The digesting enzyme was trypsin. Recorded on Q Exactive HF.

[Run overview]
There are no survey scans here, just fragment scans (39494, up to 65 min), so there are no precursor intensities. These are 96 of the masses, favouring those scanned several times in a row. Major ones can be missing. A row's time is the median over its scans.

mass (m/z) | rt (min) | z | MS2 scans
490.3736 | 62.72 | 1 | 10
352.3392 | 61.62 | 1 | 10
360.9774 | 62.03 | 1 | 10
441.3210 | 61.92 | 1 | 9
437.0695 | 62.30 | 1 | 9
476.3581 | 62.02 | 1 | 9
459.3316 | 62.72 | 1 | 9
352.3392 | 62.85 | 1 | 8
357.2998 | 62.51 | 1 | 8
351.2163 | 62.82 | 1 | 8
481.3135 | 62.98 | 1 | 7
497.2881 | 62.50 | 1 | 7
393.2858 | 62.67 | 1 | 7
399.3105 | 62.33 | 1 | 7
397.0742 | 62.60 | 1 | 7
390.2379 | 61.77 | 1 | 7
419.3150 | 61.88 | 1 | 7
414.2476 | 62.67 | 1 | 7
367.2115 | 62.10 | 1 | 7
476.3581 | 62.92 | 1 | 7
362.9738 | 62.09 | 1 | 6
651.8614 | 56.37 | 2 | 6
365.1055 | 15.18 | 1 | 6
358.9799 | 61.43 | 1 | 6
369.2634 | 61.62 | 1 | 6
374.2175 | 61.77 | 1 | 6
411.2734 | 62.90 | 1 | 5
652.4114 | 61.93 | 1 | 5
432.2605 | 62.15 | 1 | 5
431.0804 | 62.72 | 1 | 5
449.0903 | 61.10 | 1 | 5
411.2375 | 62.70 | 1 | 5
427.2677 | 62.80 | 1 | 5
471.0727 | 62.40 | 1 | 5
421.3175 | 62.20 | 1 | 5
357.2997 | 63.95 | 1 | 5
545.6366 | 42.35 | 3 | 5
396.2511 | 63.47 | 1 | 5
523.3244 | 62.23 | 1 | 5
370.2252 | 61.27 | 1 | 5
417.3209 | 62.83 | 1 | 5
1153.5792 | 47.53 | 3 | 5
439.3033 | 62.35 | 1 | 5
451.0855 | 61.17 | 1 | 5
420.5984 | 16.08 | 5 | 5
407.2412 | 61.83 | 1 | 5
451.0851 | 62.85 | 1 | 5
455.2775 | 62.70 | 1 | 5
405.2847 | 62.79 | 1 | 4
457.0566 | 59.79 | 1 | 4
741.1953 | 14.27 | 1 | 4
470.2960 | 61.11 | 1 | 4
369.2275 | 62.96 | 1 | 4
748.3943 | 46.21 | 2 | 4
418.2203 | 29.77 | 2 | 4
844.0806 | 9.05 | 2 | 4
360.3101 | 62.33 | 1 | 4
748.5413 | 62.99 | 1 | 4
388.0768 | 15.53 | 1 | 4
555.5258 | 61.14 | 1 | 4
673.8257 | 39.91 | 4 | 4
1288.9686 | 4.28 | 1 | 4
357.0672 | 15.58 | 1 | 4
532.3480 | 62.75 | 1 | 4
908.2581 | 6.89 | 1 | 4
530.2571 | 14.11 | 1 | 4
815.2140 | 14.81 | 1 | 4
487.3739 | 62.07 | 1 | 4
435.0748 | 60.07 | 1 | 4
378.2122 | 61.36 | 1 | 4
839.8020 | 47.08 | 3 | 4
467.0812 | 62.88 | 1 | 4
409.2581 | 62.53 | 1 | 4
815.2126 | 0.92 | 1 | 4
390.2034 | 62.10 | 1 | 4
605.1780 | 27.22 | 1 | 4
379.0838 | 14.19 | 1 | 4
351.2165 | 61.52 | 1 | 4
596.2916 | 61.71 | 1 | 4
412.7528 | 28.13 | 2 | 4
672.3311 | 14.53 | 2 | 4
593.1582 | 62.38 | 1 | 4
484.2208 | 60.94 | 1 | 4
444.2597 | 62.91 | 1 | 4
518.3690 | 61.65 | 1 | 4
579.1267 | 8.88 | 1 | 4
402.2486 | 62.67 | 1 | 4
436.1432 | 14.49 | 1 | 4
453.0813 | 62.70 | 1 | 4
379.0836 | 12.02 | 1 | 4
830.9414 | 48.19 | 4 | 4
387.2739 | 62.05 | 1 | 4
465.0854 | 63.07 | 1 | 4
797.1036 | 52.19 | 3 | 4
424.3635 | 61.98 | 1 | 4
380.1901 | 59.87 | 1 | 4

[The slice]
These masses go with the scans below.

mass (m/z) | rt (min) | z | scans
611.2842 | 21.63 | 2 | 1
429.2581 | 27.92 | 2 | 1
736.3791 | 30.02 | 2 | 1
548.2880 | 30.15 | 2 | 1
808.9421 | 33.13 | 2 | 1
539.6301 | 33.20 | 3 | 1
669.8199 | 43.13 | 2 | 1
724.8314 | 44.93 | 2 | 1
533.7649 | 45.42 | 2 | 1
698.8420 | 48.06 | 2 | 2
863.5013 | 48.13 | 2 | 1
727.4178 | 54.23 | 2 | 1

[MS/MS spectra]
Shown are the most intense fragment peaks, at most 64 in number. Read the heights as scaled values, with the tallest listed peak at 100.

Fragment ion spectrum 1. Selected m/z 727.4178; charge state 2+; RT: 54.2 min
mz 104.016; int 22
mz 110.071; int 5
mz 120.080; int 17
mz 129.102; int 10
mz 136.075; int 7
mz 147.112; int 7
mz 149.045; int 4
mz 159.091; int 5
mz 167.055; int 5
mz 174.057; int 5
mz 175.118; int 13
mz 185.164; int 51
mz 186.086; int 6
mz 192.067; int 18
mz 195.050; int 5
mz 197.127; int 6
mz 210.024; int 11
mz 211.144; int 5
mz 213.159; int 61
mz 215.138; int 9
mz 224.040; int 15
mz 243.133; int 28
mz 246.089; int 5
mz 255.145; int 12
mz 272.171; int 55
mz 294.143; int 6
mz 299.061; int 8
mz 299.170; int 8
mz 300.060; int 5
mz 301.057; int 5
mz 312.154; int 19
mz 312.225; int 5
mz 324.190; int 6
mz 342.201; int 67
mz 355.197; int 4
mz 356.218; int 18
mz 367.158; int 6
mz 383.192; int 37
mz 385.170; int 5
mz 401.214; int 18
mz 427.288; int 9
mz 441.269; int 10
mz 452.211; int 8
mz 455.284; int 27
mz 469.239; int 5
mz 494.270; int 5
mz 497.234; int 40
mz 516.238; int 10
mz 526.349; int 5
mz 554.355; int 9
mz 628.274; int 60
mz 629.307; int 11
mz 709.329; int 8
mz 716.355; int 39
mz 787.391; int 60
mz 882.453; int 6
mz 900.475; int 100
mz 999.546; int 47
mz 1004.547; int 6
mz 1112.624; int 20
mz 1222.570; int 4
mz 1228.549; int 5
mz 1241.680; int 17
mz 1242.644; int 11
Proposed sequence: VLELVLASLDEPR
Probability: 0.99
Ion assignments:
mz 104.016; int 22; ion ?
mz 110.071; int 5; ion ?
mz 120.080; int 17; ion ?
mz 129.102; int 10; ion ?
mz 136.075; int 7; ion ?
mz 147.112; int 7; ion ?
mz 149.045; int 4; ion ?
mz 159.091; int 5; ion ?
mz 167.055; int 5; ion ?
mz 174.057; int 5; ion ?
mz 175.118; int 13; ion y1
mz 185.164; int 51; ion a2
mz 186.086; int 6; ion ?
mz 192.067; int 18; ion ?
mz 195.050; int 5; ion ?
mz 197.127; int 6; ion ?
mz 210.024; int 11; ion ?
mz 211.144; int 5; ion ?
mz 213.159; int 61; ion b2
mz 215.138; int 9; ion LE-CO internal
mz 224.040; int 15; ion ?
mz 243.133; int 28; ion LE internal
mz 246.089; int 5; ion ?
mz 255.145; int 12; ion y2-NH3
mz 272.171; int 55; ion y2
mz 294.143; int 6; ion ?
mz 299.061; int 8; ion ?
mz 299.170; int 8; ion ?
mz 300.060; int 5; ion ?
mz 301.057; int 5; ion ?
mz 312.154; int 19; ion ?
mz 312.225; int 5; ion ?
mz 324.190; int 6; ion b3-H2O
mz 342.201; int 67; ion b3
mz 355.197; int 4; ion ?
mz 356.218; int 18; ion LEL internal
mz 367.158; int 6; ion ?
mz 383.192; int 37; ion ?
mz 385.170; int 5; ion ?
mz 401.214; int 18; ion y3
mz 427.288; int 9; ion a4
mz 441.269; int 10; ion ?
mz 452.211; int 8; ion ?
mz 455.284; int 27; ion b4
mz 469.239; int 5; ion ?
mz 494.270; int 5; ion ?
mz 497.234; int 40; ion ?
mz 516.238; int 10; ion y4
mz 526.349; int 5; ion ?
mz 554.355; int 9; ion b5
mz 628.274; int 60; ion ?
mz 629.307; int 11; ion ?
mz 709.329; int 8; ion ?
mz 716.355; int 39; ion y6
mz 787.391; int 60; ion y7
mz 882.453; int 6; ion ?
mz 900.475; int 100; ion y8
mz 999.546; int 47; ion y9
mz 1004.547; int 6; ion ?
mz 1112.624; int 20; ion y10
mz 1222.570; int 4; ion ?
mz 1228.549; int 5; ion ?
mz 1241.680; int 17; ion y11
mz 1242.644; int 11; ion ?

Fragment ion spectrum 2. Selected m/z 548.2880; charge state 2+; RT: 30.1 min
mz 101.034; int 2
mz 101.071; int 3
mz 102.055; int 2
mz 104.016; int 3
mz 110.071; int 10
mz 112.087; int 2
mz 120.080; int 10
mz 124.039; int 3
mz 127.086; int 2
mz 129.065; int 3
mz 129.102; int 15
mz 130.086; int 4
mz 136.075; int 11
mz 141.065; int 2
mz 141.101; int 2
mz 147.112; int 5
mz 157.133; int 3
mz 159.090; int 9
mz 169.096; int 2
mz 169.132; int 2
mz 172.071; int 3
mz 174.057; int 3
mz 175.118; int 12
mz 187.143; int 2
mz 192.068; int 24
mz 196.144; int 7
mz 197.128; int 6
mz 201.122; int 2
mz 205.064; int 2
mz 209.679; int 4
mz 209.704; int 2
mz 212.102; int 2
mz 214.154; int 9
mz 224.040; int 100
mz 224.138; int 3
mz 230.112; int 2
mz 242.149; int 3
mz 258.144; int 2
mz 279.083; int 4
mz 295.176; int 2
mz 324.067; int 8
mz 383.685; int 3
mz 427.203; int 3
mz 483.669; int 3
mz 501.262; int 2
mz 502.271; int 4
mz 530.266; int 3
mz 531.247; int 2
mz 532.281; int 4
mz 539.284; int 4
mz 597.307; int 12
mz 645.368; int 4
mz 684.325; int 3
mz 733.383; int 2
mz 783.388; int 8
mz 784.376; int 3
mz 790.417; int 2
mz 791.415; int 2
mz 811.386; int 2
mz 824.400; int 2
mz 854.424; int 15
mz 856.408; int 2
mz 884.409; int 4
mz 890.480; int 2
Proposed sequence: QIAWGLHDR
Probability: 0.99
Ion assignments:
mz 101.034; int 2; ion ?
mz 101.071; int 3; ion a1
mz 102.055; int 2; ion ?
mz 104.016; int 3; ion ?
mz 110.071; int 10; ion Imm-H
mz 112.087; int 2; ion Imm-R-NH3
mz 120.080; int 10; ion ?
mz 124.039; int 3; ion ?
mz 127.086; int 2; ion ?
mz 129.065; int 3; ion ?
mz 129.102; int 15; ion ?
mz 130.086; int 4; ion ?
mz 136.075; int 11; ion ?
mz 141.065; int 2; ion ?
mz 141.101; int 2; ion ?
mz 147.112; int 5; ion ?
mz 157.133; int 3; ion ?
mz 159.090; int 9; ion Imm-W
mz 169.096; int 2; ion ?
mz 169.132; int 2; ion ?
mz 172.071; int 3; ion ?
mz 174.057; int 3; ion ?
mz 175.118; int 12; ion y1
mz 187.143; int 2; ion ?
mz 192.068; int 24; ion ?
mz 196.144; int 7; ion ?
mz 197.128; int 6; ion ?
mz 201.122; int 2; ion ?
mz 205.064; int 2; ion ?
mz 209.679; int 4; ion ?
mz 209.704; int 2; ion ?
mz 212.102; int 2; ion ?
mz 214.154; int 9; ion a2
mz 224.040; int 100; ion ?
mz 224.138; int 3; ion b2-H2O
mz 230.112; int 2; ion ?
mz 242.149; int 3; ion b2
mz 258.144; int 2; ion ?
mz 279.083; int 4; ion ?
mz 295.176; int 2; ion b3-H2O
mz 324.067; int 8; ion ?
mz 383.685; int 3; ion y6-NH3(2+)
mz 427.203; int 3; ion y3
mz 483.669; int 3; ion ?
mz 501.262; int 2; ion ?
mz 502.271; int 4; ion ?
mz 530.266; int 3; ion ?
mz 531.247; int 2; ion ?
mz 532.281; int 4; ion ?
mz 539.284; int 4; ion precursor-H2O(2+)
mz 597.307; int 12; ion y5
mz 645.368; int 4; ion ?
mz 684.325; int 3; ion ?
mz 733.383; int 2; ion ?
mz 783.388; int 8; ion y6
mz 784.376; int 3; ion ?
mz 790.417; int 2; ion ?
mz 791.415; int 2; ion ?
mz 811.386; int 2; ion ?
mz 824.400; int 2; ion ?
mz 854.424; int 15; ion y7
mz 856.408; int 2; ion ?
mz 884.409; int 4; ion ?
mz 890.480; int 2; ion ?

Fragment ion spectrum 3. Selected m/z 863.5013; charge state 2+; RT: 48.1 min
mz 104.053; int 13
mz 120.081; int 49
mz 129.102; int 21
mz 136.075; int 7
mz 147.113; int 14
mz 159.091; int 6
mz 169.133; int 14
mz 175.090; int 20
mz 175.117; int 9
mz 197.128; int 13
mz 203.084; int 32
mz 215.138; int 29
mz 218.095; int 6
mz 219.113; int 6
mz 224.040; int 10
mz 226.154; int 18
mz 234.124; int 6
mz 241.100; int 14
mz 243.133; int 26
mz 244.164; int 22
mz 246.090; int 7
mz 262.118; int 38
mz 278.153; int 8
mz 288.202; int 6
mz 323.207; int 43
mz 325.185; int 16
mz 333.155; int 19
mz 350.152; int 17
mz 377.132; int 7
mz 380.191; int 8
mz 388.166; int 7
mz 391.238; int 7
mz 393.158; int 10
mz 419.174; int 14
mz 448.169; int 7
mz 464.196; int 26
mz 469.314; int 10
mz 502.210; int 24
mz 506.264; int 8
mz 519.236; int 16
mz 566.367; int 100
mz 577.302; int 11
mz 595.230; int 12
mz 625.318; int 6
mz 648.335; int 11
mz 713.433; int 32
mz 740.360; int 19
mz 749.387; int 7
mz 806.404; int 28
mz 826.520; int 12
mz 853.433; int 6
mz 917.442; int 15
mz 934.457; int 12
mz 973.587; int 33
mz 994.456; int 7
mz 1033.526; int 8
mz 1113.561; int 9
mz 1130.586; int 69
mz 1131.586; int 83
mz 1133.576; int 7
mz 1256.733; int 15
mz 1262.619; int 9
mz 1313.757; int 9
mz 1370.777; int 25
Proposed sequence: ELLGGPSVFIFPPKPK
Probability: 0.99
Ion assignments:
mz 104.053; int 13; ion ?
mz 120.081; int 49; ion Imm-F
mz 129.102; int 21; ion y1-H2O
mz 136.075; int 7; ion ?
mz 147.113; int 14; ion y1
mz 159.091; int 6; ion ?
mz 169.133; int 14; ion ?
mz 175.090; int 20; ion ?
mz 175.117; int 9; ion ?
mz 197.128; int 13; ion ?
mz 203.084; int 32; ion ?
mz 215.138; int 29; ion a2
mz 218.095; int 6; ion ?
mz 219.113; int 6; ion ?
mz 224.040; int 10; ion ?
mz 226.154; int 18; ion y2-H2O
mz 234.124; int 6; ion ?
mz 241.100; int 14; ion ?
mz 243.133; int 26; ion b2
mz 244.164; int 22; ion y2
mz 246.090; int 7; ion ?
mz 262.118; int 38; ion ?
mz 278.153; int 8; ion ?
mz 288.202; int 6; ion ?
mz 323.207; int 43; ion PPK internal
mz 325.185; int 16; ion LGGP internal
mz 333.155; int 19; ion ?
mz 350.152; int 17; ion ?
mz 377.132; int 7; ion ?
mz 380.191; int 8; ion ?
mz 388.166; int 7; ion ?
mz 391.238; int 7; ion ?
mz 393.158; int 10; ion ?
mz 419.174; int 14; ion ?
mz 448.169; int 7; ion ?
mz 464.196; int 26; ion ?
mz 469.314; int 10; ion y4
mz 502.210; int 24; ion ?
mz 506.264; int 8; ion ?
mz 519.236; int 16; ion ?
mz 566.367; int 100; ion y5
mz 577.302; int 11; ion ?
mz 595.230; int 12; ion ?
mz 625.318; int 6; ion ?
mz 648.335; int 11; ion ?
mz 713.433; int 32; ion y6
mz 740.360; int 19; ion ?
mz 749.387; int 7; ion ?
mz 806.404; int 28; ion ?
mz 826.520; int 12; ion y7
mz 853.433; int 6; ion ?
mz 917.442; int 15; ion ?
mz 934.457; int 12; ion ?
mz 973.587; int 33; ion y8
mz 994.456; int 7; ion ?
mz 1033.526; int 8; ion ?
mz 1113.561; int 9; ion ?
mz 1130.586; int 69; ion ?
mz 1131.586; int 83; ion ?
mz 1133.576; int 7; ion ?
mz 1256.733; int 15; ion y11
mz 1262.619; int 9; ion ?
mz 1313.757; int 9; ion y12
mz 1370.777; int 25; ion y13

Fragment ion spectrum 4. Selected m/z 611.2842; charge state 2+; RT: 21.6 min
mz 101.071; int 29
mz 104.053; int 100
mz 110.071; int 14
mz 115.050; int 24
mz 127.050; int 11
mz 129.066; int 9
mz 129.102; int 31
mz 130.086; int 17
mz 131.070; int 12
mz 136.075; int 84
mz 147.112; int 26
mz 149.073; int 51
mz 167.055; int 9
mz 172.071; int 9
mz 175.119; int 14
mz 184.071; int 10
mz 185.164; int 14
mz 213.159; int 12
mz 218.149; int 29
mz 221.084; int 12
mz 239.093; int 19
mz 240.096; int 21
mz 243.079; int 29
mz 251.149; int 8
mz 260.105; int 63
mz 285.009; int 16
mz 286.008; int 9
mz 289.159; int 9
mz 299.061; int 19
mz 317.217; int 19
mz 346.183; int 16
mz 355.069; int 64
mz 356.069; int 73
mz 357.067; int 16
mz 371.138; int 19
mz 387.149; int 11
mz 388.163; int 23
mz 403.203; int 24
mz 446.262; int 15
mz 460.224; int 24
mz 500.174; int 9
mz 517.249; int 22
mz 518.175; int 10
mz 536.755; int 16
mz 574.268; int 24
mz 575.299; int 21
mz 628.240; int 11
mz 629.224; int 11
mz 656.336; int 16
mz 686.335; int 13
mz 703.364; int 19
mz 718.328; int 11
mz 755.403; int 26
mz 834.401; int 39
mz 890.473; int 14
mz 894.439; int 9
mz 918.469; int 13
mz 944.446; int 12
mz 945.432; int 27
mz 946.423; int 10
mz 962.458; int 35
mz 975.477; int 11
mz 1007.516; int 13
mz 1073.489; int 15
Proposed sequence: MQQMQEEVAK
Probability: 0.99
Ion assignments:
mz 101.071; int 29; ion Imm-Q
mz 104.053; int 100; ion Imm-M
mz 110.071; int 14; ion ?
mz 115.050; int 24; ion ?
mz 127.050; int 11; ion ?
mz 129.066; int 9; ion ?
mz 129.102; int 31; ion y1-H2O
mz 130.086; int 17; ion y1-NH3
mz 131.070; int 12; ion ?
mz 136.075; int 84; ion ?
mz 147.112; int 26; ion y1
mz 149.073; int 51; ion ?
mz 167.055; int 9; ion ?
mz 172.071; int 9; ion ?
mz 175.119; int 14; ion ?
mz 184.071; int 10; ion ?
mz 185.164; int 14; ion ?
mz 213.159; int 12; ion ?
mz 218.149; int 29; ion y2
mz 221.084; int 12; ion ?
mz 239.093; int 19; ion ?
mz 240.096; int 21; ion ?
mz 243.079; int 29; ion b2-NH3
mz 251.149; int 8; ion ?
mz 260.105; int 63; ion b2
mz 285.009; int 16; ion ?
mz 286.008; int 9; ion ?
mz 289.159; int 9; ion ?
mz 299.061; int 19; ion ?
mz 317.217; int 19; ion y3
mz 346.183; int 16; ion ?
mz 355.069; int 64; ion ?
mz 356.069; int 73; ion ?
mz 357.067; int 16; ion ?
mz 371.138; int 19; ion b3-NH3
mz 387.149; int 11; ion QEE internal
mz 388.163; int 23; ion b3
mz 403.203; int 24; ion ?
mz 446.262; int 15; ion y4
mz 460.224; int 24; ion ?
mz 500.174; int 9; ion ?
mz 517.249; int 22; ion ?
mz 518.175; int 10; ion ?
mz 536.755; int 16; ion y9-H2O(2+)
mz 574.268; int 24; ion ?
mz 575.299; int 21; ion y5
mz 628.240; int 11; ion ?
mz 629.224; int 11; ion ?
mz 656.336; int 16; ion ?
mz 686.335; int 13; ion y6-NH3
mz 703.364; int 19; ion y6
mz 718.328; int 11; ion ?
mz 755.403; int 26; ion ?
mz 834.401; int 39; ion y7
mz 890.473; int 14; ion ?
mz 894.439; int 9; ion ?
mz 918.469; int 13; ion ?
mz 944.446; int 12; ion y8-H2O
mz 945.432; int 27; ion y8-NH3
mz 946.423; int 10; ion ?
mz 962.458; int 35; ion y8
mz 975.477; int 11; ion ?
mz 1007.516; int 13; ion ?
mz 1073.489; int 15; ion y9-NH3

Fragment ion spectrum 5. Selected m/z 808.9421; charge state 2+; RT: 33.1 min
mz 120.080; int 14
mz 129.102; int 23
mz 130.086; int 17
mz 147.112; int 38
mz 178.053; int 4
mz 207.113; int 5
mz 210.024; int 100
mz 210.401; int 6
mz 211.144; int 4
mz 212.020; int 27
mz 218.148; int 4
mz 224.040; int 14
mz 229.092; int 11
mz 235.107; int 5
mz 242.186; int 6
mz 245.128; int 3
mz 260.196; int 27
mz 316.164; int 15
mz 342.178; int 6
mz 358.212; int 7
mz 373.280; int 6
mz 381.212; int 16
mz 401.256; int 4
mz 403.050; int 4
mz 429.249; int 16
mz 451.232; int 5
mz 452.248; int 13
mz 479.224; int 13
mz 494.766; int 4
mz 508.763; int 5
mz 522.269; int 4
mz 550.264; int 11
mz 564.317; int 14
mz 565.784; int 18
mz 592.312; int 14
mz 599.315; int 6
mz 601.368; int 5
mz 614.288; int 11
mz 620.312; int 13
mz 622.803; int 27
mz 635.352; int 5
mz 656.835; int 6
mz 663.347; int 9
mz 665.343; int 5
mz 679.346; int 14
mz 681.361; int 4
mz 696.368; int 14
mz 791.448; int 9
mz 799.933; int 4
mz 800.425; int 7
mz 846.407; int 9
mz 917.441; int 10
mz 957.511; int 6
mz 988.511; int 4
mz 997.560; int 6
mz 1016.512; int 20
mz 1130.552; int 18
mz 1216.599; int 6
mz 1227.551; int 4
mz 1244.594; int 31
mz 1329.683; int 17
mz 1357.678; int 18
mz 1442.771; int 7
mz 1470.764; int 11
Proposed sequence: FSTQRPEAVNNLLK
Probability: 0.99
Ion assignments:
mz 120.080; int 14; ion Imm-F
mz 129.102; int 23; ion y1-H2O
mz 130.086; int 17; ion y1-NH3
mz 147.112; int 38; ion y1
mz 178.053; int 4; ion ?
mz 207.113; int 5; ion a2
mz 210.024; int 100; ion ?
mz 210.401; int 6; ion ?
mz 211.144; int 4; ion ?
mz 212.020; int 27; ion ?
mz 218.148; int 4; ion ?
mz 224.040; int 14; ion ?
mz 229.092; int 11; ion NN internal
mz 235.107; int 5; ion b2
mz 242.186; int 6; ion y2-H2O
mz 245.128; int 3; ion ?
mz 260.196; int 27; ion y2
mz 316.164; int 15; ion ?
mz 342.178; int 6; ion NNL internal
mz 358.212; int 7; ion ?
mz 373.280; int 6; ion y3
mz 381.212; int 16; ion ?
mz 401.256; int 4; ion ?
mz 403.050; int 4; ion ?
mz 429.249; int 16; ion ?
mz 451.232; int 5; ion ?
mz 452.248; int 13; ion ?
mz 479.224; int 13; ion ?
mz 494.766; int 4; ion ?
mz 508.763; int 5; ion b9(2+)
mz 522.269; int 4; ion ?
mz 550.264; int 11; ion ?
mz 564.317; int 14; ion ?
mz 565.784; int 18; ion b10(2+)
mz 592.312; int 14; ion ?
mz 599.315; int 6; ion ?
mz 601.368; int 5; ion y5
mz 614.288; int 11; ion b11-NH3(2+)
mz 620.312; int 13; ion b5
mz 622.803; int 27; ion b11(2+)
mz 635.352; int 5; ion ?
mz 656.835; int 6; ion ?
mz 663.347; int 9; ion ?
mz 665.343; int 5; ion ?
mz 679.346; int 14; ion b12(2+)
mz 681.361; int 4; ion ?
mz 696.368; int 14; ion ?
mz 791.448; int 9; ion ?
mz 799.933; int 4; ion precursor-H2O(2+)
mz 800.425; int 7; ion precursor-NH3(2+)
mz 846.407; int 9; ion b7
mz 917.441; int 10; ion b8
mz 957.511; int 6; ion ?
mz 988.511; int 4; ion a9
mz 997.560; int 6; ion y9
mz 1016.512; int 20; ion b9
mz 1130.552; int 18; ion b10
mz 1216.599; int 6; ion a11
mz 1227.551; int 4; ion ?
mz 1244.594; int 31; ion b11
mz 1329.683; int 17; ion a12
mz 1357.678; int 18; ion b12
mz 1442.771; int 7; ion a13
mz 1470.764; int 11; ion b13

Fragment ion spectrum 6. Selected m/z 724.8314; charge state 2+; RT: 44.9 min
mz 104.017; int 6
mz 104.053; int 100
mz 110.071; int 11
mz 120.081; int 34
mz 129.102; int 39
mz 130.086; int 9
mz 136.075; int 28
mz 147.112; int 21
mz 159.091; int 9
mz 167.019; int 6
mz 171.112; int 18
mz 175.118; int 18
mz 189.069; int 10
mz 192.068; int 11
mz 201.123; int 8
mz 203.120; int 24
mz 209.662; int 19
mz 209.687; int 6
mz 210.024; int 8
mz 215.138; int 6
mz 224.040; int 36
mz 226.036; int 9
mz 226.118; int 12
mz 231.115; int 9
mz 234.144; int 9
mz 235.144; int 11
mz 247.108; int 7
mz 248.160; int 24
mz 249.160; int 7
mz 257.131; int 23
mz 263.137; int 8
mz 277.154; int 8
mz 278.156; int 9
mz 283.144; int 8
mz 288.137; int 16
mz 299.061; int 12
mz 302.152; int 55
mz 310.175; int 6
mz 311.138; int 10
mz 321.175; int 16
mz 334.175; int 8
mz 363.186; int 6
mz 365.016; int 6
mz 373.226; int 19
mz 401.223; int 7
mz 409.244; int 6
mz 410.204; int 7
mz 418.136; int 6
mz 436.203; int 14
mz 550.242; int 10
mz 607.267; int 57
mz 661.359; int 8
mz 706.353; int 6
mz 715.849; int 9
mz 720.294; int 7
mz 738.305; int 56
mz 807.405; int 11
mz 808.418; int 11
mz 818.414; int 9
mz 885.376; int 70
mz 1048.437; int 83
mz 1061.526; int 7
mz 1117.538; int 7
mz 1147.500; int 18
Proposed sequence: LGMVYFMGNDSSK
Probability: 0.99
Ion assignments:
mz 104.017; int 6; ion ?
mz 104.053; int 100; ion Imm-M
mz 110.071; int 11; ion ?
mz 120.081; int 34; ion Imm-F
mz 129.102; int 39; ion y1-H2O
mz 130.086; int 9; ion y1-NH3
mz 136.075; int 28; ion Imm-Y
mz 147.112; int 21; ion y1
mz 159.091; int 9; ion ?
mz 167.019; int 6; ion ?
mz 171.112; int 18; ion b2
mz 175.118; int 18; ion ?
mz 189.069; int 10; ion GM internal
mz 192.068; int 11; ion ?
mz 201.123; int 8; ion ?
mz 203.120; int 24; ion MV-CO internal
mz 209.662; int 19; ion ?
mz 209.687; int 6; ion ?
mz 210.024; int 8; ion ?
mz 215.138; int 6; ion ?
mz 224.040; int 36; ion ?
mz 226.036; int 9; ion ?
mz 226.118; int 12; ion ?
mz 231.115; int 9; ion MV internal
mz 234.144; int 9; ion y2
mz 235.144; int 11; ion VY-CO internal
mz 247.108; int 7; ion ?
mz 248.160; int 24; ion ?
mz 249.160; int 7; ion ?
mz 257.131; int 23; ion ?
mz 263.137; int 8; ion VY internal
mz 277.154; int 8; ion ?
mz 278.156; int 9; ion ?
mz 283.144; int 8; ion YF-CO internal
mz 288.137; int 16; ion GMV internal
mz 299.061; int 12; ion ?
mz 302.152; int 55; ion b3
mz 310.175; int 6; ion ?
mz 311.138; int 10; ion YF internal
mz 321.175; int 16; ion y3
mz 334.175; int 8; ion ?
mz 363.186; int 6; ion ?
mz 365.016; int 6; ion ?
mz 373.226; int 19; ion a4
mz 401.223; int 7; ion b4
mz 409.244; int 6; ion ?
mz 410.204; int 7; ion VYF internal
mz 418.136; int 6; ion MGND internal
mz 436.203; int 14; ion y4
mz 550.242; int 10; ion y5
mz 607.267; int 57; ion y6
mz 661.359; int 8; ion ?
mz 706.353; int 6; ion ?
mz 715.849; int 9; ion ?
mz 720.294; int 7; ion y7-H2O
mz 738.305; int 56; ion y7
mz 807.405; int 11; ion ?
mz 808.418; int 11; ion ?
mz 818.414; int 9; ion ?
mz 885.376; int 70; ion y8
mz 1048.437; int 83; ion y9
mz 1061.526; int 7; ion ?
mz 1117.538; int 7; ion ?
mz 1147.500; int 18; ion y10

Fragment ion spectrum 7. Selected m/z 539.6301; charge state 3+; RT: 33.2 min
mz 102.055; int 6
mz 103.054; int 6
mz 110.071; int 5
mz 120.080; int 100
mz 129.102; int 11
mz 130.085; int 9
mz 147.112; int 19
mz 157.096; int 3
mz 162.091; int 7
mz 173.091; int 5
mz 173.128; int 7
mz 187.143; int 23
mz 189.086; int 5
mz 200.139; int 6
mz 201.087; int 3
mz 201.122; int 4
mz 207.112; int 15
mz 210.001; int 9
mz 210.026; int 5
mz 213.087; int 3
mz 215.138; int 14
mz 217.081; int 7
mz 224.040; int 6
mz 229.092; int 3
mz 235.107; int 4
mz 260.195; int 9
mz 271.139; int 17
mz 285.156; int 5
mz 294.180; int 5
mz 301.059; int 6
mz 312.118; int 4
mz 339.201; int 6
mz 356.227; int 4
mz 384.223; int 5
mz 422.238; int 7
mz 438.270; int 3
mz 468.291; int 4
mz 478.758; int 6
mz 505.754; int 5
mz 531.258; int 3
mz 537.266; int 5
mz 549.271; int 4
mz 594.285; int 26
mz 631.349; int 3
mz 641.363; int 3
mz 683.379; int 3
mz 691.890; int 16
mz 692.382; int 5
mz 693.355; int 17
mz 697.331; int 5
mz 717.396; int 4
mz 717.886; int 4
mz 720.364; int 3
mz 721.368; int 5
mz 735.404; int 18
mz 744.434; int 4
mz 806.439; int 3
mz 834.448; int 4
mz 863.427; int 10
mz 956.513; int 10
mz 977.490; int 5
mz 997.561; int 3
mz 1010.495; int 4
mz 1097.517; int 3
The same neutral mass as scan 5, in a different charge state and at about the same time. Shared peaks include that scan's b2, y1, y2 and y9.
Proposed sequence: FSTQRPEAVNNLLK
Probability: 0.99
Ion assignments:
mz 102.055; int 6; ion Imm-E
mz 103.054; int 6; ion ?
mz 110.071; int 5; ion ?
mz 120.080; int 100; ion Imm-F
mz 129.102; int 11; ion y1-H2O
mz 130.085; int 9; ion y1-NH3
mz 147.112; int 19; ion y1
mz 157.096; int 3; ion ?
mz 162.091; int 7; ion ?
mz 173.091; int 5; ion EA-CO internal
mz 173.128; int 7; ion ?
mz 187.143; int 23; ion y3(2+)
mz 189.086; int 5; ion ST internal
mz 200.139; int 6; ion ?
mz 201.087; int 3; ion EA internal
mz 201.122; int 4; ion ?
mz 207.112; int 15; ion a2
mz 210.001; int 9; ion ?
mz 210.026; int 5; ion ?
mz 213.087; int 3; ion ?
mz 215.138; int 14; ion ?
mz 217.081; int 7; ion ?
mz 224.040; int 6; ion ?
mz 229.092; int 3; ion NN internal
mz 235.107; int 4; ion b2
mz 260.195; int 9; ion y2
mz 271.139; int 17; ion ?
mz 285.156; int 5; ion AVN internal
mz 294.180; int 5; ion ?
mz 301.059; int 6; ion ?
mz 312.118; int 4; ion ?
mz 339.201; int 6; ion ?
mz 356.227; int 4; ion ?
mz 384.223; int 5; ion ?
mz 422.238; int 7; ion ?
mz 438.270; int 3; ion ?
mz 468.291; int 4; ion ?
mz 478.758; int 6; ion ?
mz 505.754; int 5; ion ?
mz 531.258; int 3; ion ?
mz 537.266; int 5; ion ?
mz 549.271; int 4; ion ?
mz 594.285; int 26; ion ?
mz 631.349; int 3; ion ?
mz 641.363; int 3; ion y11(2+)
mz 683.379; int 3; ion y12-NH3(2+)
mz 691.890; int 16; ion y12(2+)
mz 692.382; int 5; ion ?
mz 693.355; int 17; ion ?
mz 697.331; int 5; ion ?
mz 717.396; int 4; ion ?
mz 717.886; int 4; ion ?
mz 720.364; int 3; ion ?
mz 721.368; int 5; ion ?
mz 735.404; int 18; ion y13(2+)
mz 744.434; int 4; ion ?
mz 806.439; int 3; ion ?
mz 834.448; int 4; ion ?
mz 863.427; int 10; ion ?
mz 956.513; int 10; ion ?
mz 977.490; int 5; ion ?
mz 997.561; int 3; ion y9
mz 1010.495; int 4; ion ?
mz 1097.517; int 3; ion ?

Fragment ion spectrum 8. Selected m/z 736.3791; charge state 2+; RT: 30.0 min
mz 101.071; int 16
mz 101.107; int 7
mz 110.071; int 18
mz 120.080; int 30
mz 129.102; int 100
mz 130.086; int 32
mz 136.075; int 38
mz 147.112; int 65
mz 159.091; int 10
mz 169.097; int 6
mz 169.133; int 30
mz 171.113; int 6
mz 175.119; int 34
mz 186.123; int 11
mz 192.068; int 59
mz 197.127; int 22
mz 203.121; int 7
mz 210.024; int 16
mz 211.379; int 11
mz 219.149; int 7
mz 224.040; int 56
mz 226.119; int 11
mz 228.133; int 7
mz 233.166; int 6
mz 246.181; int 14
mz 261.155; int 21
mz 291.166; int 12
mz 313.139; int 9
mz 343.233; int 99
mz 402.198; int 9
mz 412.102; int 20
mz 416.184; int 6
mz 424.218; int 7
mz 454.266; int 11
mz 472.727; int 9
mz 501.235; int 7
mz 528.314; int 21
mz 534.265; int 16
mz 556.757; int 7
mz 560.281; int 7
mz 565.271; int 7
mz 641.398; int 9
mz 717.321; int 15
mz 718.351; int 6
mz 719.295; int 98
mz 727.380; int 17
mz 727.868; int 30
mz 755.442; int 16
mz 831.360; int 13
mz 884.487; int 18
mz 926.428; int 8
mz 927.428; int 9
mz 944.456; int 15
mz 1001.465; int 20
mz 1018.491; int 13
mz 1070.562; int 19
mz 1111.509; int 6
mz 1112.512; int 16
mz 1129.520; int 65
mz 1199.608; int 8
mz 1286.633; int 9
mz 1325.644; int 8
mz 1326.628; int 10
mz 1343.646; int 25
Proposed sequence: KGSEWENLGQPVK
Probability: 0.99
Ion assignments:
mz 101.071; int 16; ion Imm-Q
mz 101.107; int 7; ion a1
mz 110.071; int 18; ion ?
mz 120.080; int 30; ion ?
mz 129.102; int 100; ion y1-H2O
mz 130.086; int 32; ion y1-NH3
mz 136.075; int 38; ion ?
mz 147.112; int 65; ion y1
mz 159.091; int 10; ion Imm-W
mz 169.097; int 6; ion b2-NH3
mz 169.133; int 30; ion PV-CO internal
mz 171.113; int 6; ion LG internal
mz 175.119; int 34; ion ?
mz 186.123; int 11; ion b2
mz 192.068; int 59; ion ?
mz 197.127; int 22; ion PV internal
mz 203.121; int 7; ion ?
mz 210.024; int 16; ion ?
mz 211.379; int 11; ion ?
mz 219.149; int 7; ion ?
mz 224.040; int 56; ion ?
mz 226.119; int 11; ion QP internal
mz 228.133; int 7; ion NL internal
mz 233.166; int 6; ion ?
mz 246.181; int 14; ion y2
mz 261.155; int 21; ion ?
mz 291.166; int 12; ion ?
mz 313.139; int 9; ion ?
mz 343.233; int 99; ion y3
mz 402.198; int 9; ion b4
mz 412.102; int 20; ion ?
mz 416.184; int 6; ion b7(2+)
mz 424.218; int 7; ion ?
mz 454.266; int 11; ion y4-NH3
mz 472.727; int 9; ion b8(2+)
mz 501.235; int 7; ion b9(2+)
mz 528.314; int 21; ion y5
mz 534.265; int 16; ion ?
mz 556.757; int 7; ion b10-NH3(2+)
mz 560.281; int 7; ion ?
mz 565.271; int 7; ion b10(2+)
mz 641.398; int 9; ion y6
mz 717.321; int 15; ion b6
mz 718.351; int 6; ion ?
mz 719.295; int 98; ion ?
mz 727.380; int 17; ion precursor-H2O(2+)
mz 727.868; int 30; ion precursor-NH3(2+)
mz 755.442; int 16; ion y7
mz 831.360; int 13; ion b7
mz 884.487; int 18; ion y8
mz 926.428; int 8; ion b8-H2O
mz 927.428; int 9; ion b8-NH3
mz 944.456; int 15; ion b8
mz 1001.465; int 20; ion b9
mz 1018.491; int 13; ion ?
mz 1070.562; int 19; ion y9
mz 1111.509; int 6; ion b10-H2O
mz 1112.512; int 16; ion b10-NH3
mz 1129.520; int 65; ion b10
mz 1199.608; int 8; ion y10
mz 1286.633; int 9; ion y11
mz 1325.644; int 8; ion b12
mz 1326.628; int 10; ion y12-NH3
mz 1343.646; int 25; ion y12

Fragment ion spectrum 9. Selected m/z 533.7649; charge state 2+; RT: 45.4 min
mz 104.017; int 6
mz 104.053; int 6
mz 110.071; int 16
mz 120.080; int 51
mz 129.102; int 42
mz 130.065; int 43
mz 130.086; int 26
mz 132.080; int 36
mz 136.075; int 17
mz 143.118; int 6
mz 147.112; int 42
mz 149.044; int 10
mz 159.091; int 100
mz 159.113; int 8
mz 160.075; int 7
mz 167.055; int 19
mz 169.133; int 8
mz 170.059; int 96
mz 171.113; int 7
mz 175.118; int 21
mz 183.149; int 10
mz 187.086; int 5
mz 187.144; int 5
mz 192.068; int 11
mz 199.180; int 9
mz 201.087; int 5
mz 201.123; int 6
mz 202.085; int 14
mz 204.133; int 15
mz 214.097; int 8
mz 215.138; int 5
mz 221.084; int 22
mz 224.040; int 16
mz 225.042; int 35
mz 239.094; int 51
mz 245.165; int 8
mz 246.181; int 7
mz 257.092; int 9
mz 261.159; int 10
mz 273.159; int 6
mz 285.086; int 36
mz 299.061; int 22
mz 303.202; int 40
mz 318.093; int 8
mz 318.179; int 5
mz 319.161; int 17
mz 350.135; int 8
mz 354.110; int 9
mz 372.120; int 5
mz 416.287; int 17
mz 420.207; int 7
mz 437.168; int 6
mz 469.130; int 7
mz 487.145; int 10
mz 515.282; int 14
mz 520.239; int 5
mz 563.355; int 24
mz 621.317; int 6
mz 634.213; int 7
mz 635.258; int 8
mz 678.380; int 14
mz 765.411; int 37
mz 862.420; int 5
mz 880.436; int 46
Proposed sequence: WDSDFLGVK
Probability: 0.99
Ion assignments:
mz 104.017; int 6; ion ?
mz 104.053; int 6; ion ?
mz 110.071; int 16; ion ?
mz 120.080; int 51; ion Imm-F
mz 129.102; int 42; ion y1-H2O
mz 130.065; int 43; ion ?
mz 130.086; int 26; ion y1-NH3
mz 132.080; int 36; ion ?
mz 136.075; int 17; ion ?
mz 143.118; int 6; ion ?
mz 147.112; int 42; ion y1
mz 149.044; int 10; ion ?
mz 159.091; int 100; ion Imm-W
mz 159.113; int 8; ion ?
mz 160.075; int 7; ion ?
mz 167.055; int 19; ion ?
mz 169.133; int 8; ion ?
mz 170.059; int 96; ion ?
mz 171.113; int 7; ion ?
mz 175.118; int 21; ion ?
mz 183.149; int 10; ion ?
mz 187.086; int 5; ion ?
mz 187.144; int 5; ion ?
mz 192.068; int 11; ion ?
mz 199.180; int 9; ion ?
mz 201.087; int 5; ion ?
mz 201.123; int 6; ion ?
mz 202.085; int 14; ion ?
mz 204.133; int 15; ion ?
mz 214.097; int 8; ion ?
mz 215.138; int 5; ion ?
mz 221.084; int 22; ion ?
mz 224.040; int 16; ion ?
mz 225.042; int 35; ion ?
mz 239.094; int 51; ion ?
mz 245.165; int 8; ion ?
mz 246.181; int 7; ion y2
mz 257.092; int 9; ion ?
mz 261.159; int 10; ion ?
mz 273.159; int 6; ion ?
mz 285.086; int 36; ion ?
mz 299.061; int 22; ion ?
mz 303.202; int 40; ion y3
mz 318.093; int 8; ion DSD internal
mz 318.179; int 5; ion FLG internal
mz 319.161; int 17; ion ?
mz 350.135; int 8; ion SDF internal
mz 354.110; int 9; ion ?
mz 372.120; int 5; ion ?
mz 416.287; int 17; ion y4
mz 420.207; int 7; ion ?
mz 437.168; int 6; ion ?
mz 469.130; int 7; ion ?
mz 487.145; int 10; ion ?
mz 515.282; int 14; ion ?
mz 520.239; int 5; ion ?
mz 563.355; int 24; ion y5
mz 621.317; int 6; ion ?
mz 634.213; int 7; ion ?
mz 635.258; int 8; ion ?
mz 678.380; int 14; ion y6
mz 765.411; int 37; ion y7
mz 862.420; int 5; ion y8-H2O
mz 880.436; int 46; ion y8

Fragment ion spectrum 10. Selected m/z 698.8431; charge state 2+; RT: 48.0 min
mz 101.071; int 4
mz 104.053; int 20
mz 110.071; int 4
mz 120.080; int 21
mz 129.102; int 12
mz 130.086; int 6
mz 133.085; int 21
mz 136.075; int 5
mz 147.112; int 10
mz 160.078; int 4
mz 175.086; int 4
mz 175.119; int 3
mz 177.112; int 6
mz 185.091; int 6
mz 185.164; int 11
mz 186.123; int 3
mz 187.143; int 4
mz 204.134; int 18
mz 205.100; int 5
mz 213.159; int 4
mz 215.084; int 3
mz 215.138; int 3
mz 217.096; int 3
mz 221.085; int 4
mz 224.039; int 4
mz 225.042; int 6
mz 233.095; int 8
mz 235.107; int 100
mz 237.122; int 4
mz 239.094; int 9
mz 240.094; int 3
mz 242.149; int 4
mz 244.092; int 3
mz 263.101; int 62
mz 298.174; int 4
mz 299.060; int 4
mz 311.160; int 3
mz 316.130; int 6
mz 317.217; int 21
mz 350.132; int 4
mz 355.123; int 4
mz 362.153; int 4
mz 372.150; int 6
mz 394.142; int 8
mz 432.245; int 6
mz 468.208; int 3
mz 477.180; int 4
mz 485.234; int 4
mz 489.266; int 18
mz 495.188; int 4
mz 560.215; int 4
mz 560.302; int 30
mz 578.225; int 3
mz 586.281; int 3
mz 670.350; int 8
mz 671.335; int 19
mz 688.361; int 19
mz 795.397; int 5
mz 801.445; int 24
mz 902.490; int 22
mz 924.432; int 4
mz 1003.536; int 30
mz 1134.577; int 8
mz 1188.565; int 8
Proposed sequence: DFMTTLQAGDLGK
Probability: 0.99
Ion assignments:
mz 101.071; int 4; ion Imm-Q
mz 104.053; int 20; ion Imm-M
mz 110.071; int 4; ion ?
mz 120.080; int 21; ion Imm-F
mz 129.102; int 12; ion y1-H2O
mz 130.086; int 6; ion y1-NH3
mz 133.085; int 21; ion ?
mz 136.075; int 5; ion ?
mz 147.112; int 10; ion y1
mz 160.078; int 4; ion ?
mz 175.086; int 4; ion ?
mz 175.119; int 3; ion ?
mz 177.112; int 6; ion ?
mz 185.091; int 6; ion ?
mz 185.164; int 11; ion ?
mz 186.123; int 3; ion y2-H2O
mz 187.143; int 4; ion TL-CO internal
mz 204.134; int 18; ion y2
mz 205.100; int 5; ion MT-CO internal
mz 213.159; int 4; ion ?
mz 215.084; int 3; ion MT-H2O internal
mz 215.138; int 3; ion TL internal
mz 217.096; int 3; ion ?
mz 221.085; int 4; ion ?
mz 224.039; int 4; ion ?
mz 225.042; int 6; ion ?
mz 233.095; int 8; ion MT internal
mz 235.107; int 100; ion a2
mz 237.122; int 4; ion ?
mz 239.094; int 9; ion ?
mz 240.094; int 3; ion ?
mz 242.149; int 4; ion LQ internal
mz 244.092; int 3; ion AGD internal
mz 263.101; int 62; ion b2
mz 298.174; int 4; ion ?
mz 299.060; int 4; ion ?
mz 311.160; int 3; ion ?
mz 316.130; int 6; ion ?
mz 317.217; int 21; ion y3
mz 350.132; int 4; ion ?
mz 355.123; int 4; ion ?
mz 362.153; int 4; ion ?
mz 372.150; int 6; ion QAGD internal
mz 394.142; int 8; ion b3
mz 432.245; int 6; ion y4
mz 468.208; int 3; ion ?
mz 477.180; int 4; ion b4-H2O
mz 485.234; int 4; ion ?
mz 489.266; int 18; ion y5
mz 495.188; int 4; ion b4
mz 560.215; int 4; ion ?
mz 560.302; int 30; ion y6
mz 578.225; int 3; ion b5-H2O
mz 586.281; int 3; ion ?
mz 670.350; int 8; ion y7-H2O
mz 671.335; int 19; ion y7-NH3
mz 688.361; int 19; ion y7
mz 795.397; int 5; ion ?
mz 801.445; int 24; ion y8
mz 902.490; int 22; ion y9
mz 924.432; int 4; ion ?
mz 1003.536; int 30; ion y10
mz 1134.577; int 8; ion y11
mz 1188.565; int 8; ion ?

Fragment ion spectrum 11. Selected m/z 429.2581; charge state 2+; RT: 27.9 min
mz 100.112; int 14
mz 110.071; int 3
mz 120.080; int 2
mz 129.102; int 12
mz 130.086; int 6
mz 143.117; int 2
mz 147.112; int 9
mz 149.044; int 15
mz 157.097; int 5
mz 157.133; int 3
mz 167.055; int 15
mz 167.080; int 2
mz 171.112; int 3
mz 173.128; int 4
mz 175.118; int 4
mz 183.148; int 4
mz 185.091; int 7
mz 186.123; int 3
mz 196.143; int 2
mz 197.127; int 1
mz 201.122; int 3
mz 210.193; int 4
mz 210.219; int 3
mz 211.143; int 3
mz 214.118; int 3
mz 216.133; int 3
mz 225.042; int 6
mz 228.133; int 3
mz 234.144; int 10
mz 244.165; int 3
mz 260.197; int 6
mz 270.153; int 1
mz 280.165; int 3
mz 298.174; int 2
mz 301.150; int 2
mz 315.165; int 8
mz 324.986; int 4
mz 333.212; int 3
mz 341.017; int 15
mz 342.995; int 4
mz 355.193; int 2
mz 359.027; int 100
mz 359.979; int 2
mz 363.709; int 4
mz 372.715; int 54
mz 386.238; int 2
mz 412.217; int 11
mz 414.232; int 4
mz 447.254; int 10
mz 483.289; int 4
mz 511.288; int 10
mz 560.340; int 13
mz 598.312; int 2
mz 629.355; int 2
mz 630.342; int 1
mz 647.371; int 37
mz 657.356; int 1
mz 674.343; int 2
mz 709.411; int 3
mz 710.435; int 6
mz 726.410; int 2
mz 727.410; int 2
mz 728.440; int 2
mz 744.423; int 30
Proposed sequence: IPSINVSK
Probability: 0.99
Ion assignments:
mz 100.112; int 14; ion ?
mz 110.071; int 3; ion ?
mz 120.080; int 2; ion ?
mz 129.102; int 12; ion y1-H2O
mz 130.086; int 6; ion y1-NH3
mz 143.117; int 2; ion ?
mz 147.112; int 9; ion y1
mz 149.044; int 15; ion ?
mz 157.097; int 5; ion ?
mz 157.133; int 3; ion ?
mz 167.055; int 15; ion ?
mz 167.080; int 2; ion ?
mz 171.112; int 3; ion ?
mz 173.128; int 4; ion ?
mz 175.118; int 4; ion ?
mz 183.148; int 4; ion a2
mz 185.091; int 7; ion ?
mz 186.123; int 3; ion ?
mz 196.143; int 2; ion ?
mz 197.127; int 1; ion ?
mz 201.122; int 3; ion ?
mz 210.193; int 4; ion ?
mz 210.219; int 3; ion ?
mz 211.143; int 3; ion b2
mz 214.118; int 3; ion ?
mz 216.133; int 3; ion y2-H2O
mz 225.042; int 6; ion ?
mz 228.133; int 3; ion ?
mz 234.144; int 10; ion y2
mz 244.165; int 3; ion ?
mz 260.197; int 6; ion ?
mz 270.153; int 1; ion ?
mz 280.165; int 3; ion b3-H2O
mz 298.174; int 2; ion b3
mz 301.150; int 2; ion NVS internal
mz 315.165; int 8; ion SIN internal
mz 324.986; int 4; ion ?
mz 333.212; int 3; ion y3
mz 341.017; int 15; ion ?
mz 342.995; int 4; ion ?
mz 355.193; int 2; ion ?
mz 359.027; int 100; ion ?
mz 359.979; int 2; ion ?
mz 363.709; int 4; ion y7-H2O(2+)
mz 372.715; int 54; ion y7(2+)
mz 386.238; int 2; ion ?
mz 412.217; int 11; ion PSIN internal
mz 414.232; int 4; ion SINV internal
mz 447.254; int 10; ion y4
mz 483.289; int 4; ion ?
mz 511.288; int 10; ion PSINV internal
mz 560.340; int 13; ion y5
mz 598.312; int 2; ion ?
mz 629.355; int 2; ion y6-H2O
mz 630.342; int 1; ion y6-NH3
mz 647.371; int 37; ion y6
mz 657.356; int 1; ion ?
mz 674.343; int 2; ion ?
mz 709.411; int 3; ion ?
mz 710.435; int 6; ion ?
mz 726.410; int 2; ion y7-H2O
mz 727.410; int 2; ion ?
mz 728.440; int 2; ion ?
mz 744.423; int 30; ion y7

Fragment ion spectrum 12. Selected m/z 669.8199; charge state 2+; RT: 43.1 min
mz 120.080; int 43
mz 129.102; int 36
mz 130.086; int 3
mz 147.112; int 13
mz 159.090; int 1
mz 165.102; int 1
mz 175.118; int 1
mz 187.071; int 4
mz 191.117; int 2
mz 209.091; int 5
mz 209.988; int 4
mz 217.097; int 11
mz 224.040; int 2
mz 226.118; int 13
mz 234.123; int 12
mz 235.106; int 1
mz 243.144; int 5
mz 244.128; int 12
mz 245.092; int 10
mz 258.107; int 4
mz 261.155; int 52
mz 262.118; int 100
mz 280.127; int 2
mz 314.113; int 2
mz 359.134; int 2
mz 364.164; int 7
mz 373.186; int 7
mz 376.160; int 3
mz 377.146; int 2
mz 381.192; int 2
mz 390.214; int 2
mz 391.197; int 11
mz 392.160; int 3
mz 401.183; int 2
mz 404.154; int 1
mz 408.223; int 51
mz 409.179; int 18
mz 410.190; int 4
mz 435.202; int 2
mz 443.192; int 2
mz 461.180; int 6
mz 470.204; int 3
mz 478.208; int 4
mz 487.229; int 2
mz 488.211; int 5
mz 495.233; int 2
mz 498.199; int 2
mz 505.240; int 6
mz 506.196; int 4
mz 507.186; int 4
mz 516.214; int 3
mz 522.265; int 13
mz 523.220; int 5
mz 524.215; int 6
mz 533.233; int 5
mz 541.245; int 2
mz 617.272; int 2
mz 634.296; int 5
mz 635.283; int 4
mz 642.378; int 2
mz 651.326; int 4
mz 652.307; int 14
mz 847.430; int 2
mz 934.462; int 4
Proposed sequence: ADAFSWNDTALK
Probability: 0.90
Ion assignments:
mz 120.080; int 43; ion Imm-F
mz 129.102; int 36; ion y1-H2O
mz 130.086; int 3; ion y1-NH3
mz 147.112; int 13; ion y1
mz 159.090; int 1; ion Imm-W
mz 165.102; int 1; ion ?
mz 175.118; int 1; ion ?
mz 187.071; int 4; ion b2
mz 191.117; int 2; ion ?
mz 209.091; int 5; ion ?
mz 209.988; int 4; ion ?
mz 217.097; int 11; ion ?
mz 224.040; int 2; ion ?
mz 226.118; int 13; ion ?
mz 234.123; int 12; ion ?
mz 235.106; int 1; ion ?
mz 243.144; int 5; ion ?
mz 244.128; int 12; ion ?
mz 245.092; int 10; ion ?
mz 258.107; int 4; ion b3
mz 261.155; int 52; ion ?
mz 262.118; int 100; ion ?
mz 280.127; int 2; ion ?
mz 314.113; int 2; ion ?
mz 359.134; int 2; ion ?
mz 364.164; int 7; ion ?
mz 373.186; int 7; ion ?
mz 376.160; int 3; ion ?
mz 377.146; int 2; ion ?
mz 381.192; int 2; ion ?
mz 390.214; int 2; ion ?
mz 391.197; int 11; ion ?
mz 392.160; int 3; ion ?
mz 401.183; int 2; ion ?
mz 404.154; int 1; ion ?
mz 408.223; int 51; ion ?
mz 409.179; int 18; ion ?
mz 410.190; int 4; ion ?
mz 435.202; int 2; ion ?
mz 443.192; int 2; ion ?
mz 461.180; int 6; ion ?
mz 470.204; int 3; ion ?
mz 478.208; int 4; ion ?
mz 487.229; int 2; ion ?
mz 488.211; int 5; ion ?
mz 495.233; int 2; ion ?
mz 498.199; int 2; ion ?
mz 505.240; int 6; ion ?
mz 506.196; int 4; ion ?
mz 507.186; int 4; ion ?
mz 516.214; int 3; ion ?
mz 522.265; int 13; ion ?
mz 523.220; int 5; ion ?
mz 524.215; int 6; ion ?
mz 533.233; int 5; ion ?
mz 541.245; int 2; ion ?
mz 617.272; int 2; ion ?
mz 634.296; int 5; ion y11(2+)
mz 635.283; int 4; ion ?
mz 642.378; int 2; ion ?
mz 651.326; int 4; ion ?
mz 652.307; int 14; ion ?
mz 847.430; int 2; ion y7
mz 934.462; int 4; ion y8

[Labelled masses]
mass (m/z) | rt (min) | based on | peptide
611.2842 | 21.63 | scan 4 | MQQMQEEVAK
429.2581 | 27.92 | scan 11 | IPSINVSK
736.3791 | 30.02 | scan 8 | KGSEWENLGQPVK
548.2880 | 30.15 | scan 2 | QIAWGLHDR
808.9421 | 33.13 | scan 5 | FSTQRPEAVNNLLK
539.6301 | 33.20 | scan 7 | FSTQRPEAVNNLLK
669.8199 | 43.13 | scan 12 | ADAFSWNDTALK
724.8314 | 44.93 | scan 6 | LGMVYFMGNDSSK
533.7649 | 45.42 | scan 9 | WDSDFLGVK
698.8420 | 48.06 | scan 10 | DFMTTLQAGDLGK
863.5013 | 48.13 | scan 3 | ELLGGPSVFIFPPKPK
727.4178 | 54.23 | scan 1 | VLELVLASLDEPR